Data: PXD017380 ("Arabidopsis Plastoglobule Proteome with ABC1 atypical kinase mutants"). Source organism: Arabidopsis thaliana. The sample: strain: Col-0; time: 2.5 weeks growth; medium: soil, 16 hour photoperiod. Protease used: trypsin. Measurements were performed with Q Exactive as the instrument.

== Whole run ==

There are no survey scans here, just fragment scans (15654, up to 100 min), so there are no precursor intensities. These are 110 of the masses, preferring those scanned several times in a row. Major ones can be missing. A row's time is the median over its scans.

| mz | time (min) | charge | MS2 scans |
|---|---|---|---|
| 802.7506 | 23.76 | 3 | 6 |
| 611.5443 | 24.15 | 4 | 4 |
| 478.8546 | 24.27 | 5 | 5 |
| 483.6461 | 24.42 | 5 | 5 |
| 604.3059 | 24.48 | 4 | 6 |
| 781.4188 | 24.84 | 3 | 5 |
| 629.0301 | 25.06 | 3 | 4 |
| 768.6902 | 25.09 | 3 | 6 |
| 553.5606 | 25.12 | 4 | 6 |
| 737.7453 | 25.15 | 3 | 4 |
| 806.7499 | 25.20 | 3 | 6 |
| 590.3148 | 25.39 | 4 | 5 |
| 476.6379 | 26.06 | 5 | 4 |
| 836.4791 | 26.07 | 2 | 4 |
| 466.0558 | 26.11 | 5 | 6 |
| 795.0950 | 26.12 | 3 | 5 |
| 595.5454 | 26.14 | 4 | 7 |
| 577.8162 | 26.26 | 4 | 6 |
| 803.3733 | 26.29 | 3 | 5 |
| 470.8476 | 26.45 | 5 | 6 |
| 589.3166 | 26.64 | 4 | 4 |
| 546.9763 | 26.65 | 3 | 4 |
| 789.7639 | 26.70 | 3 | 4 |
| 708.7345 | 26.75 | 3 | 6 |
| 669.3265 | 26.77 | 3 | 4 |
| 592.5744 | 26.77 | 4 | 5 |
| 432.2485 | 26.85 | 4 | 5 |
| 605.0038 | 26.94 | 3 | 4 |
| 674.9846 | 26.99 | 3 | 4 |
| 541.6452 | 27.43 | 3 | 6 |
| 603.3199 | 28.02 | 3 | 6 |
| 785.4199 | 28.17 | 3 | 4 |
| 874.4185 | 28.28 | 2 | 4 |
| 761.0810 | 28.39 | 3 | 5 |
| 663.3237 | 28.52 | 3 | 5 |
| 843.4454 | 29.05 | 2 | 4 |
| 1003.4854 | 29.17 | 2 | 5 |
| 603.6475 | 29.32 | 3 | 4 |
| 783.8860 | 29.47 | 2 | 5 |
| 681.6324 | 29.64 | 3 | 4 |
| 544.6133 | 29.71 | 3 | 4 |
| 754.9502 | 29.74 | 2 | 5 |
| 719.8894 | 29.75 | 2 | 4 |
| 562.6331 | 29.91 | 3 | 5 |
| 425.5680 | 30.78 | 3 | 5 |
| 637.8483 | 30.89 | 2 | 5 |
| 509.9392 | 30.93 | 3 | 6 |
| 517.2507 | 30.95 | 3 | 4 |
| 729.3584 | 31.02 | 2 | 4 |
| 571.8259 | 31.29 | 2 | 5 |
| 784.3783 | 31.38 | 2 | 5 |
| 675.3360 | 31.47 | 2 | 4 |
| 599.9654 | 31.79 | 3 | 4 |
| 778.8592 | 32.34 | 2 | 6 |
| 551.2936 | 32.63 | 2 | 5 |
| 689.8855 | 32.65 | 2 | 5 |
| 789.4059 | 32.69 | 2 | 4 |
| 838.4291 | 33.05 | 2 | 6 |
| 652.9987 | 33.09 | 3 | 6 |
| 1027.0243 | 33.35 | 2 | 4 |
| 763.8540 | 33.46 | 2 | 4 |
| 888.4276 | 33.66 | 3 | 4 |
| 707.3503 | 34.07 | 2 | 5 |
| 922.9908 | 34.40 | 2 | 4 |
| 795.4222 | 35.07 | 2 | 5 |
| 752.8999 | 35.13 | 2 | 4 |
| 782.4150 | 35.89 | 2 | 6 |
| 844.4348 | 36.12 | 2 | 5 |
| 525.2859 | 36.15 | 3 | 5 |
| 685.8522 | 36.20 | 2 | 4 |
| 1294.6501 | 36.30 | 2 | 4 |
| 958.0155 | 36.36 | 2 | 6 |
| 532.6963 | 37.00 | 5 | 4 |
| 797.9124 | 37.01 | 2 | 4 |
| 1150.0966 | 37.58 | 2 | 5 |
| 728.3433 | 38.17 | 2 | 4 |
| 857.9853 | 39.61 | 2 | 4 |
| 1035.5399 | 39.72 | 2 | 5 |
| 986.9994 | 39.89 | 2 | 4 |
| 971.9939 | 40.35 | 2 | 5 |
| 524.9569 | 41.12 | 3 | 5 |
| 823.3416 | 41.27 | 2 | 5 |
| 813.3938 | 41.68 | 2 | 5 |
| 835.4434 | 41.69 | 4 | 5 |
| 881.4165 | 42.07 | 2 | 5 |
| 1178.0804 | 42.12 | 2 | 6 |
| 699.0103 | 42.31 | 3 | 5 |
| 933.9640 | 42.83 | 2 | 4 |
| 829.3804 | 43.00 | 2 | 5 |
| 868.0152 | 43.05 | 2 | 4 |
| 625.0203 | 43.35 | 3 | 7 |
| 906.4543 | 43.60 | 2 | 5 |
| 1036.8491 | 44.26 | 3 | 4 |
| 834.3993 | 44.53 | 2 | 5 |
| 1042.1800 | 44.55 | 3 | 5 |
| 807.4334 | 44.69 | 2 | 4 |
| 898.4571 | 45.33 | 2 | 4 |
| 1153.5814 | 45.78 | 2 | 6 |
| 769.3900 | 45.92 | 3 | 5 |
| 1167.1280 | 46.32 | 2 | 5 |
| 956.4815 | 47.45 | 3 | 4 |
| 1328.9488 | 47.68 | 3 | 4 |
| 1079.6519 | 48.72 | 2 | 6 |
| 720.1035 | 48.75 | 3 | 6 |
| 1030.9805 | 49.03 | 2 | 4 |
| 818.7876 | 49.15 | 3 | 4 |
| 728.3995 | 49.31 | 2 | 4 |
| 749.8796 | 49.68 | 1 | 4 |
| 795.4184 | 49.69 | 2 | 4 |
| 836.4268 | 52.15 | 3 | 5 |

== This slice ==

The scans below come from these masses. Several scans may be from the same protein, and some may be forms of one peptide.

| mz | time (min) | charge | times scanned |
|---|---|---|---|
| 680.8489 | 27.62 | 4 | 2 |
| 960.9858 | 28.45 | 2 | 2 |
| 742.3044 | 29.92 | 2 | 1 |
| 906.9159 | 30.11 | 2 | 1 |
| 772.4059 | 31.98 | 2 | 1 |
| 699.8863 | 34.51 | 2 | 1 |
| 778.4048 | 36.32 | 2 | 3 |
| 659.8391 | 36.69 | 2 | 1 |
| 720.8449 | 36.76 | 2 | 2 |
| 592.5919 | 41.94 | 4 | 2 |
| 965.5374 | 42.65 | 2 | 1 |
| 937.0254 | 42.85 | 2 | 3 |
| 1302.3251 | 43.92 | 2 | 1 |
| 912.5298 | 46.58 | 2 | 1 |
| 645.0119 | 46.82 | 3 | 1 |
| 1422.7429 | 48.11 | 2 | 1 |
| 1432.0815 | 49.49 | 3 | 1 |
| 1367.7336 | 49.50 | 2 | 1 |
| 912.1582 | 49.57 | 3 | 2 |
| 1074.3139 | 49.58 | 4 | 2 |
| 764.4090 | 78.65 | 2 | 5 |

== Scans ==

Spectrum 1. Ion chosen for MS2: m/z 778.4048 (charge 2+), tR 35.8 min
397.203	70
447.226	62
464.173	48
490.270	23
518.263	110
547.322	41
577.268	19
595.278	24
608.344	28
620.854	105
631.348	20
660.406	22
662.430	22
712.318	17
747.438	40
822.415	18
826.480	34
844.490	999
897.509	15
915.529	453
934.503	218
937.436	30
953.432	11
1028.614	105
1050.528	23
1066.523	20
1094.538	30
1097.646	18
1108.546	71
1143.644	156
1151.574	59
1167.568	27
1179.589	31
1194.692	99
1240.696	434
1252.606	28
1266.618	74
Explained peaks:
  844.490 y8
  915.529 y9
  1240.696 y12
  1143.644 y11
  1028.614 y10
  620.854 y12++
  547.322 y5
  747.438 y7
  826.480 y8-H2O
  660.406 y6
  712.318 b7
Rank 1: EGEPS[+27.9949]IAPSLTLTGR
Confidence: 0.90
Next best: nothing close
Source protein: Photosystem I reaction center subunit XI, chloroplastic (PSAL, Q9SUI4)

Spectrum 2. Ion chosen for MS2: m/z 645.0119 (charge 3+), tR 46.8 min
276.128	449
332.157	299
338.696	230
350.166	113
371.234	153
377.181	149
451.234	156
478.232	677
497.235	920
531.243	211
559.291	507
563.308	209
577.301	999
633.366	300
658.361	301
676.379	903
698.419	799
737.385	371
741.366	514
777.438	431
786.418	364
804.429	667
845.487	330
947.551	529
Explained peaks:
  577.301 b5
  497.235 int PINGD
  478.232 b4
  804.429 b7
  559.291 b5-H2O
  786.418 b7-H2O
  658.361 b6-H2O
  633.366 y6
  371.234 y4-H2O
  377.181 int TFQ
Rank 1: TTFQVVQPINGDPFIGSL
Confidence: 0.90
Next best: nothing close
Source protein: Photosystem I reaction center subunit XI, chloroplastic (PSAL, Q9SUI4)

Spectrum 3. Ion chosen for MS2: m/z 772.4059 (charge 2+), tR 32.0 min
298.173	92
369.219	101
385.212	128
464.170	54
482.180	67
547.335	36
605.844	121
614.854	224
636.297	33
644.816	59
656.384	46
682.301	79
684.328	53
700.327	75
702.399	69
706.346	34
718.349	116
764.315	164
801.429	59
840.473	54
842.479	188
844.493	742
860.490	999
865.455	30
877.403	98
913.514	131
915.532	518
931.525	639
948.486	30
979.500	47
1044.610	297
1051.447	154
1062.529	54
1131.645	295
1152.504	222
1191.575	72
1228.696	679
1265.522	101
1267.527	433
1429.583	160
Explained peaks:
  860.490 y8
  1228.696 y12
  931.525 y9
  1044.610 y10
  1131.645 y11
  614.854 y12++
  842.479 y8-H2O
  913.514 y9-H2O
  385.212 int SIAP[+15.9949]
  605.844 y12-H2O++
  369.219 int PSIA
  684.328 b7
Rank 1: EGEPSIAP[+15.9949]SLTLTGR
Confidence: 0.35
Next best: nothing close
Source protein: Photosystem I reaction center subunit XI, chloroplastic (PSAL, Q9SUI4), if the peptide is right

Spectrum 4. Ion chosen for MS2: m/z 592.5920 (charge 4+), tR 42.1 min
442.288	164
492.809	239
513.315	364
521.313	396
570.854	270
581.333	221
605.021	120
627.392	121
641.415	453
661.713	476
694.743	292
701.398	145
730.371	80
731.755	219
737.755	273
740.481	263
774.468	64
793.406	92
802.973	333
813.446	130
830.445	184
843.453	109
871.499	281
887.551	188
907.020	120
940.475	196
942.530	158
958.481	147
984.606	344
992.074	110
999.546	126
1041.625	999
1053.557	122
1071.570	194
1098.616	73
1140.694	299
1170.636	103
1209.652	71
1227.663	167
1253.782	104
Explained peaks:
  1041.625 y10
  661.713 b20+++
  641.415 y6
  521.313 y10++
  513.315 y5
  984.606 y9
  802.973 y15++
  1140.694 y11
  694.743 y20+++
  871.499 y16++
  737.755 y21+++
  570.854 y11++
  740.481 y7
  492.809 y9++
  581.333 y16+++
  731.755 b22+++
  887.551 y8
  1227.663 b12
  442.288 y4
  627.392 y12++
  605.021 y17+++
  907.020 y17++
  992.074 y19++
  1253.782 y12
  1209.652 b12-H2O
  774.468 y14++
Rank 1: GVEVGLAHGFFLVGPFVKAGPLR
Confidence: 0.99
Next best: nothing close
Source protein: Photosystem I reaction center subunit XI, chloroplastic (PSAL, Q9SUI4)

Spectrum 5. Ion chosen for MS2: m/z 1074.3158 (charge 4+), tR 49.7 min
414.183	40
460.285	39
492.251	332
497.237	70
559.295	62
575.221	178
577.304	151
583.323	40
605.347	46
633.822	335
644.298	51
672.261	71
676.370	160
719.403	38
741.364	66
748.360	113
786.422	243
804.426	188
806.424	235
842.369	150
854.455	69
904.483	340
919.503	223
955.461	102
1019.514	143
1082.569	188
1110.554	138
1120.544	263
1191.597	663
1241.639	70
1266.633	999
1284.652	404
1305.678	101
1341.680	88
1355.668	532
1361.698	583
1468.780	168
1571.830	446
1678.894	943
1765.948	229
Explained peaks:
  1266.633 y10-H2O
  1678.894 y14
  1355.668 y11
  1284.652 y10
  633.822 y10-H2O++
  492.251 y4
  786.422 b7-H2O
  806.424 y7
  1765.948 y15
  919.503 y8
  804.426 b7
  1082.569 y9
  1468.780 y12
  676.370 b6
  577.304 b5
  497.237 int PINGD
  559.295 b5-H2O
  605.347 y5
Rank 1: TTFQVVQPINGDPFIGSLETPVTSSPLIAW[+15.9949]YLSNLPGYR
Confidence: 0.40
Next best: nothing close
Source protein: Photosystem I reaction center subunit XI, chloroplastic (PSAL, Q9SUI4), if the peptide is right

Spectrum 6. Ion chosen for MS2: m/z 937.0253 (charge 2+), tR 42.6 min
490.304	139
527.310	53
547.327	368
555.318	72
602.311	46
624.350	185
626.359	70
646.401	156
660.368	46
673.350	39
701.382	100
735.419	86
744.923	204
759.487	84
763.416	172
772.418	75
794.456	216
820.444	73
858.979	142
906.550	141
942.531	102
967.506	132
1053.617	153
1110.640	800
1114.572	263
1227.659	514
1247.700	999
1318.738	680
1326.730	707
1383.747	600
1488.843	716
Against scan 4, this peptide measures about 494.30 Da lighter. The peaks in common include that scan's b12. Moved by the same mass, divided by the ion's charge: scan 4's y9 to 490.304 (y4 here), y10 to 547.327 (y5 here), y11 to 646.401 (y6 here), y12 to 759.487 (y7 here), y14++ to 527.310 (y9++ here).
Explained peaks:
  1247.700 y11
  1110.640 y10
  1488.843 y14
  1326.730 b13
  1318.738 y12
  1383.747 b14
  1227.659 b12
  547.327 y5
  1114.572 b11
  794.456 y15++
  744.923 y14++
  624.350 y11++
  763.416 b8
  646.401 y6
  1053.617 y9
  858.979 y16++
  906.550 y8
  490.304 y4
  967.506 b10
  735.419 a8
  759.487 y7
  820.444 b9
  555.318 b6
  626.359 b7
  527.310 y9++
Rank 1: GVEVGLAHGFFLVGPFVK
Confidence: 0.99
Next best: nothing close
Source protein: Photosystem I reaction center subunit XI, chloroplastic (PSAL, Q9SUI4)

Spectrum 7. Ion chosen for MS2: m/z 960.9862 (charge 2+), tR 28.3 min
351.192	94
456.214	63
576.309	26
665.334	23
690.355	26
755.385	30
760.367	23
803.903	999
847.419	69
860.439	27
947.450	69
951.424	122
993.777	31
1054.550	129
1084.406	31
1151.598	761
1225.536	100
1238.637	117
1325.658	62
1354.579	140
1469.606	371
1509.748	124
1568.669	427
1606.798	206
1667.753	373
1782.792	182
Explained peaks:
  803.903 y16++
  1151.598 y11
  1606.798 y16
  1054.550 y10
  1509.748 y15
  1238.637 y12
  847.419 y17++
  947.450 b10-NH3
  456.214 int PPSSS
  1325.658 y13
  755.385 y15++
  860.439 y8
  576.309 y11++
  665.334 b7-H2O
Rank 1: NISPPSSSPPPPSAEEVTK
Confidence: 0.90
Next best: nothing close
Source protein: hypothetical protein (AT9943_LOCUS7823, A0A7G2EE86)
Further peaks fit a co-eluting peptide: HNVVDEYDEQSEVAER (2+, m/z 959.93): y10 1225.536, y11 1354.579, y12 1469.606, y13 1568.669, y14 1667.753

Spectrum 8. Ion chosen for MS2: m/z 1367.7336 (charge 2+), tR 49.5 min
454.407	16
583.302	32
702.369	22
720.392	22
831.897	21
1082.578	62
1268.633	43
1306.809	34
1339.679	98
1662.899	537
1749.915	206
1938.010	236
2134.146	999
Explained peaks:
  2134.146 y19
  1662.899 y14
  1938.010 y17
  1749.915 y15
  1339.679 y11
  1082.578 y9
  1268.633 y10
  583.302 b6-H2O
  702.369 y6-NH3
Rank 1: IGSLETPVTSSPLIAWYLSNLPGYR
Confidence: 0.90
Next best: nothing close
Source protein: Photosystem I reaction center subunit XI, chloroplastic (PSAL, Q9SUI4)

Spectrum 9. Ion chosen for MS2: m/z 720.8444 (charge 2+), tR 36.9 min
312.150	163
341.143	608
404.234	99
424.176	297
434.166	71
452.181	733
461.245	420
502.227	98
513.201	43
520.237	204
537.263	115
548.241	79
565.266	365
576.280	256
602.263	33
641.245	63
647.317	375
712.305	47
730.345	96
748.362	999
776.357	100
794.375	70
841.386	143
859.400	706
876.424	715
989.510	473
Explained peaks:
  748.362 y7
  452.181 b4
  876.424 y8
  859.400 y8-NH3
  989.510 y9
  647.317 y6
  565.266 b5
  576.280 y5
  776.357 b7-H2O
  404.234 y3
  548.241 b5-NH3
  434.166 b4-H2O
  794.375 b7
Rank 1: [-17.0265]-QPDQLQTADGWAK
Confidence: 0.99
Next best: nothing close
Source protein: Photosystem I reaction center subunit XI, chloroplastic (PSAL, Q9SUI4)

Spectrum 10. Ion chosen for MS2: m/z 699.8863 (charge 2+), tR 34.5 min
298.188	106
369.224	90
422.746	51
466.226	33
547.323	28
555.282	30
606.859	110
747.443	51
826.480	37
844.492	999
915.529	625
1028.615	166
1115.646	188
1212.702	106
Relative to scan 1, the neutral mass is about 157.04 Da lighter. Shared peaks include scan 1's y5, y7, y8, y9 and y10. Moved by the same mass: scan 1's b7 to 555.282 (b6 here).
Explained peaks:
  844.492 y8
  915.529 y9
  1115.646 y11
  1028.615 y10
  606.859 y12++
  1212.702 y12
  747.443 y7
  422.746 y8++
  826.480 y8-H2O
  555.282 b6
  547.323 y5
Rank 1: GEPSIAPSLTLTGR
Confidence: 0.99
Next best: nothing close
Source protein: Photosystem I reaction center subunit XI, chloroplastic (PSAL, Q9SUI4)

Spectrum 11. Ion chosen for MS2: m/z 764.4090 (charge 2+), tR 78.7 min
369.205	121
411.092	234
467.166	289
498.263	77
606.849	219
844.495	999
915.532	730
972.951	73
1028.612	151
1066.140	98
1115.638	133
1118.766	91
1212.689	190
Relative to scan 1, this peptide measures about 27.99 Da lighter. Recurring here: that scan's y8, y9 and y10. Shifted by that mass, divided by the ion's charge: scan 1's y11 to 1115.638, y12 to 1212.689, y12++ to 606.849.
Explained peaks:
  844.495 y8
  915.532 y9
  606.849 y12++
  1212.689 y12
  1028.612 y10
  1115.638 y11
Rank 1: EGEPSIAPSLTLTGR
Confidence: 0.90
Next best: nothing close
Source protein: Photosystem I reaction center subunit XI, chloroplastic (PSAL, Q9SUI4)

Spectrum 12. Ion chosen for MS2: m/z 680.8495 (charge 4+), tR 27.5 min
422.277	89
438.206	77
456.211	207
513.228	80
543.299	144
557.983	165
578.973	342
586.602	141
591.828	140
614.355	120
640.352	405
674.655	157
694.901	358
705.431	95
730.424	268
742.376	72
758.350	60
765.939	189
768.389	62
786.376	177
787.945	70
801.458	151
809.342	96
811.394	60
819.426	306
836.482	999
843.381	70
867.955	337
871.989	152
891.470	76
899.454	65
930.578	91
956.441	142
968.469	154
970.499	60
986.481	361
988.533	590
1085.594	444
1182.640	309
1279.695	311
Explained peaks:
  988.533 y9
  1085.594 y10
  640.352 y12++
  986.481 b9
  578.973 y17+++
  867.955 y17++
  1279.695 y12
  1182.640 y11
  819.426 y16++
  456.211 int PPSSS
  786.376 b7
  968.469 b9-H2O
  543.299 y10++
  591.828 y11++
  891.470 y8
  899.454 b8
Rank 1: AEDIDKNISPPSSSPPPPSAEEVTKK
Confidence: 0.90
Next best: nothing close
Source protein: hypothetical protein (AT9943_LOCUS7823, A0A7G2EE86)

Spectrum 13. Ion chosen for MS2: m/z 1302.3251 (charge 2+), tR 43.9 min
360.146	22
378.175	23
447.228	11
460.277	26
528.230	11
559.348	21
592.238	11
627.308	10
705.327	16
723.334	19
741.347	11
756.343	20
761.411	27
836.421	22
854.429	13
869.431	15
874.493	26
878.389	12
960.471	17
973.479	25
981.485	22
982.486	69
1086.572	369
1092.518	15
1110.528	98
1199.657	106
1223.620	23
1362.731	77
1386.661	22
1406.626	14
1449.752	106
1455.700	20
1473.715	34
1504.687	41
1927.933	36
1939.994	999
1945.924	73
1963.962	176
Explained peaks: no ion series assigned
Rank 1: unassigned

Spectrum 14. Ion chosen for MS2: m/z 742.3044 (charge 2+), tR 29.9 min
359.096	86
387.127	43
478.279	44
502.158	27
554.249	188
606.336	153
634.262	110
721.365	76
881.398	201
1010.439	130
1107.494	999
Explained peaks:
  1107.494 y10
  881.398 y8
  554.249 y10++
  606.336 y6
  1010.439 y9
  634.262 y11++
  721.365 y7
  478.279 y4
  502.158 int PEC[+57.0215]D
Rank 1: DTC[+57.0215]PEC[+57.0215]DGAGFVR
Confidence: 0.99
Next best: nothing close
Source protein: Transmembrane protein (AN1_LOCUS21006, A0A654FXJ4)

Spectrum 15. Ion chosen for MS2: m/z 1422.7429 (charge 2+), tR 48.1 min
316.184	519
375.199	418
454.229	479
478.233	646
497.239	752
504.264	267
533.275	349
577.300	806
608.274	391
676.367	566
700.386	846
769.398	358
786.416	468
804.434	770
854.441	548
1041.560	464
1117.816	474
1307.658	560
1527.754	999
Compared with scan 2, the neutral mass is about 911.46 Da heavier. Shared peaks include scan 2's b4, b5 and b7.
Explained peaks:
  1527.754 b14-NH3
  700.386 y7
  577.300 b5
  804.434 b7
  497.239 int PINGD
  478.233 b4
  676.367 b6
  316.184 y3
  786.416 b7-H2O
  504.264 y5
Rank 1: TTFQVVQPINGDPFIGSLETPVTSSPL
Confidence: 0.90
Next best: nothing close
Source protein: Photosystem I reaction center subunit XI, chloroplastic (PSAL, Q9SUI4)

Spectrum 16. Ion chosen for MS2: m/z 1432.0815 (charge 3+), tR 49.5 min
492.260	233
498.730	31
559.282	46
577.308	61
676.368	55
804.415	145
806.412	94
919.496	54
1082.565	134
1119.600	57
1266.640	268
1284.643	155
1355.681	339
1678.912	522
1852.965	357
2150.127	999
Explained peaks:
  2150.127 y19
  1678.912 y14
  1852.965 y16
  1355.681 y11
  1266.640 y10-H2O
  492.260 y4
  1284.643 y10
  804.415 b7
  1082.565 y9
  806.412 y7
  577.308 b5
  676.368 b6
  919.496 y8
  559.282 b5-H2O
Rank 1: TTFQVVQPINGDPFIGSLETPVTSSPLIAW[+15.9949]YLSNLPGYR
Confidence: 0.40
Next best: nothing close
Source protein: Photosystem I reaction center subunit XI, chloroplastic (PSAL, Q9SUI4), if the peptide is right

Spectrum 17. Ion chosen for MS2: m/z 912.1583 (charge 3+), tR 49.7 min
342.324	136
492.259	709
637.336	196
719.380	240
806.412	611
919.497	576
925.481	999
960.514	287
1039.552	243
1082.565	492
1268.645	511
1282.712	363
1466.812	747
Explained peaks:
  1466.812 b15
  492.259 y4
  806.412 y7
  919.497 y8
  1268.645 y10
  1082.565 y9
  1282.712 b13
  960.514 y17-H2O++
  719.380 y6
Rank 1: IGSLETPVTSSPLIAWYLSNLPGYR
Confidence: 0.90
Next best: nothing close
Source protein: Photosystem I reaction center subunit XI, chloroplastic (PSAL, Q9SUI4)

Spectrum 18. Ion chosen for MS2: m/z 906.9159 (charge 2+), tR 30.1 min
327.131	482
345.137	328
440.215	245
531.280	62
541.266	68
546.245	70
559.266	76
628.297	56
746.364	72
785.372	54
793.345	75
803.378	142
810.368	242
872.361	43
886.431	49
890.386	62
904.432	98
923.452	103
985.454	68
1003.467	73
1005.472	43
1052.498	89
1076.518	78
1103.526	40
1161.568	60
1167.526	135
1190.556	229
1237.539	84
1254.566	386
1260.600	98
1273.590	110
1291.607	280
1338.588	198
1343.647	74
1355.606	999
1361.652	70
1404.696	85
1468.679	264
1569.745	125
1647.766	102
Explained peaks:
  1355.606 y12
  327.131 b3-H2O
  1254.566 y11
  345.137 b3
  1291.607 y12-CH4SO
  1468.679 y13
  440.215 b4-H2O
  810.368 y7
  1190.556 y11-CH4SO
  1338.588 y12-NH3
  1167.526 y10
  1569.745 y14
  923.452 y8
  1647.766 b15
  1260.600 b11
  1052.498 y9
  1404.696 y13-CH4SO
  1237.539 y11-NH3
  559.266 b5
  793.345 y7-NH3
  1343.647 b12-H2O
  1003.467 b9
  1361.652 b12
  541.266 b5-H2O
  985.454 b9-H2O
  531.280 a5
  890.386 b8
  628.297 b6-H2O
  785.372 y14++
  872.361 b8-H2O
  1103.526 y10-CH4SO
Rank 1: DQTITSDEIKETTANM[+15.9949]
Confidence: 0.99
Next best: nothing close
Source protein: Ferredoxin-thioredoxin reductase catalytic chain, chloroplastic (FTRC, Q9SJ89)

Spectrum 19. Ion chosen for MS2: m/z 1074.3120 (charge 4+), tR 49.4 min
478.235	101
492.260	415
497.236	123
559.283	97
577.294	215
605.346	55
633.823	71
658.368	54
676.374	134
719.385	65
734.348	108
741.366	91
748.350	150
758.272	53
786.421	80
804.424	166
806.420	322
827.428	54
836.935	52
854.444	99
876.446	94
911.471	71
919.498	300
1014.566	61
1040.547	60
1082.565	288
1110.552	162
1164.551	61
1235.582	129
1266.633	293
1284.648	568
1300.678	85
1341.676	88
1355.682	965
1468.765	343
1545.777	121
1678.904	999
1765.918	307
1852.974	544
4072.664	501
Explained peaks:
  1678.904 y14
  1355.682 y11
  1284.648 y10
  1852.974 y16
  492.260 y4
  1468.765 y12
  806.420 y7
  1765.918 y15
  919.498 y8
  1266.633 y10-H2O
  1082.565 y9
  577.294 b5
  804.424 b7
  676.374 b6
  497.236 int PINGD
  478.235 b4
  559.283 b5-H2O
  1300.678 b12
  786.421 b7-H2O
  633.823 y10-H2O++
  719.385 y6
  1014.566 b9
  605.346 y5
  658.368 b6-H2O
Rank 1: TTFQVVQPINGDPFIGSLETPVTSSPLIAW[+15.9949]YLSNLPGYR
Confidence: 0.40
Next best: nothing close
Source protein: Photosystem I reaction center subunit XI, chloroplastic (PSAL, Q9SUI4), if the peptide is right

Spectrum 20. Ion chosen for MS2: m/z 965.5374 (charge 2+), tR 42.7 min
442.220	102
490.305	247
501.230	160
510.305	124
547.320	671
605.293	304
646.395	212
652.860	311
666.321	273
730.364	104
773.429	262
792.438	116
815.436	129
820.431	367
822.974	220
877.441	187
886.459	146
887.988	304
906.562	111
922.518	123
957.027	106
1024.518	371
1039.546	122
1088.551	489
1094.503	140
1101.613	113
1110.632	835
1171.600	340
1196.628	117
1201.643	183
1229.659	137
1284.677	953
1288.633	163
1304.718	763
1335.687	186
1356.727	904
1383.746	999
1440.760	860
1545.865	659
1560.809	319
Compared with scan 6, this peptide measures about 57.02 Da heavier. Shared peaks include scan 6's y4, y5, y6, y8 and y10. Shifted by that mass: that scan's b8 to 820.431, b10 to 1024.518, b11 to 1171.600, b12 to 1284.677, b13 to 1383.746.
Explained peaks:
  1383.746 b13
  1284.677 b12
  1440.760 b14
  1110.632 y10
  1304.718 y11
  547.320 y5
  1545.865 y14
  1024.518 b10
  820.431 b8
  1171.600 b11
  652.860 y11++
  773.429 y14++
  490.305 y4
  822.974 y15++
  646.395 y6
  877.441 b9
  792.438 a8
  906.562 y8
  957.027 parent-NH3++
Rank 1: GVEVGLAH[+57.0215]GFFLVGPFVK
Confidence: 0.90
Next best: nothing close
Source protein: Photosystem I reaction center subunit XI, chloroplastic (PSAL, Q9SUI4)

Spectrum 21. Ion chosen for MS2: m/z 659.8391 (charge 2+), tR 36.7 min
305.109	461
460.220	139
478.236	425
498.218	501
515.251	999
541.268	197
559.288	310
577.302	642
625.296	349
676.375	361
Against scan 15, this peptide measures about 1525.81 Da lighter. The peaks in common include that scan's b4, b5 and b6.
Explained peaks:
  515.251 y5
  577.302 b5
  498.218 y5-NH3
  305.109 y3
  478.236 b4
  676.375 b6
  625.296 y6-H2O
  559.288 b5-H2O
  460.220 b4-H2O
Rank 1: TTFQVVQPINGD
Confidence: 0.90
Next best: nothing close
Source protein: Photosystem I reaction center subunit XI, chloroplastic (PSAL, Q9SUI4)

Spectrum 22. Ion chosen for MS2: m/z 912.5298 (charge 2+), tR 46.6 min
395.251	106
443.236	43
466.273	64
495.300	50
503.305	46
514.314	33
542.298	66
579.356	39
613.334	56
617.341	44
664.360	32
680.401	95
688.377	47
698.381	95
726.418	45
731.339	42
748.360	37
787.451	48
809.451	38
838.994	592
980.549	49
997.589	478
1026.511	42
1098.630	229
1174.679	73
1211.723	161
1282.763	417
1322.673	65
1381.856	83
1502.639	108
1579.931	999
Explained peaks:
  1579.931 y15
  838.994 y16++
  997.589 y9
  1282.763 y12
  1098.630 y10
  1211.723 y11
  542.298 b5
  613.334 b6
  980.549 y9-NH3
  787.451 y7
  688.377 y6
  503.305 y4
  726.418 b7
  617.341 y5
  443.236 b4
  579.356 int PPTVAL
  809.451 b8-H2O
Rank 1: FPPTVALTPIVANWIGK
Confidence: 0.99
Next best: nothing close
Source protein: hypothetical protein (AT9943_LOCUS7823, A0A7G2EE86)

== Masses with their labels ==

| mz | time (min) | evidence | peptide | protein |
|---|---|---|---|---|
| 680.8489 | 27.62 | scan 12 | AEDIDKNISPPSSSPPPPSAEEVTKK | hypothetical protein (A0A7G2EE86) |
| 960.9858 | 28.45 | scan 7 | NISPPSSSPPPPSAEEVTK | hypothetical protein (A0A7G2EE86) |
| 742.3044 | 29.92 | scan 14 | DTC[+57.0215]PEC[+57.0215]DGAGFVR | Transmembrane protein (A0A654FXJ4) |
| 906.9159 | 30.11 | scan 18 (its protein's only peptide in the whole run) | DQTITSDEIKETTANM[+15.9949] | FTRC (rests on one peptide) |
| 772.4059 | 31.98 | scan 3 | EGEPSIAP[+15.9949]SLTLTGR (only a guess) | PSAL, if the peptide is right |
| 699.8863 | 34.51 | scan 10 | GEPSIAPSLTLTGR | PSAL |
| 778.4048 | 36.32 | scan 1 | EGEPS[+27.9949]IAPSLTLTGR | PSAL |
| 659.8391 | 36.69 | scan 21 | TTFQVVQPINGD | PSAL |
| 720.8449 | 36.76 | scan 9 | [-17.0265]-QPDQLQTADGWAK | PSAL |
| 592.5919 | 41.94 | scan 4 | GVEVGLAHGFFLVGPFVKAGPLR | PSAL |
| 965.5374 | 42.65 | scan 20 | GVEVGLAH[+57.0215]GFFLVGPFVK | PSAL |
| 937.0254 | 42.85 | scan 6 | GVEVGLAHGFFLVGPFVK | PSAL |
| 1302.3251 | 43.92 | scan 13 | unassigned | - |
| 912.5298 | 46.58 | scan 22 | FPPTVALTPIVANWIGK | hypothetical protein (A0A7G2EE86) |
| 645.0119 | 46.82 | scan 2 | TTFQVVQPINGDPFIGSL | PSAL |
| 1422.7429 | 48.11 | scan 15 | TTFQVVQPINGDPFIGSLETPVTSSPL | PSAL |
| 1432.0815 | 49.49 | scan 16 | TTFQVVQPINGDPFIGSLETPVTSSPLIAW[+15.9949]YLSNLPGYR (only a guess) | PSAL, if the peptide is right |
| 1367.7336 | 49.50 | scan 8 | IGSLETPVTSSPLIAWYLSNLPGYR | PSAL |
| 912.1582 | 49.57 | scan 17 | IGSLETPVTSSPLIAWYLSNLPGYR | PSAL |
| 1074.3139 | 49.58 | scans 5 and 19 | TTFQVVQPINGDPFIGSLETPVTSSPLIAW[+15.9949]YLSNLPGYR (only a guess) | PSAL, if the peptide is right |
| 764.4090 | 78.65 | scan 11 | EGEPSIAPSLTLTGR | PSAL |

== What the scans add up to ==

- Scans 1, 2, 4, 6, 8, 9, 10, 11, 15, 17, 20 and 21: 9 peptides of Photosystem I reaction center subunit XI, chloroplastic (PSAL, Q9SUI4). These scans cover residues 57-95, 104-126, 160-174 and 177-189 of its 219 residues. Scans 3, 5, 16 and 19 may belong here too.
- Scans 7, 12 and 22: 3 peptides of hypothetical protein (AT9943_LOCUS7823, A0A7G2EE86). These scans cover residues 45-70 and 175-191 of its 891 residues.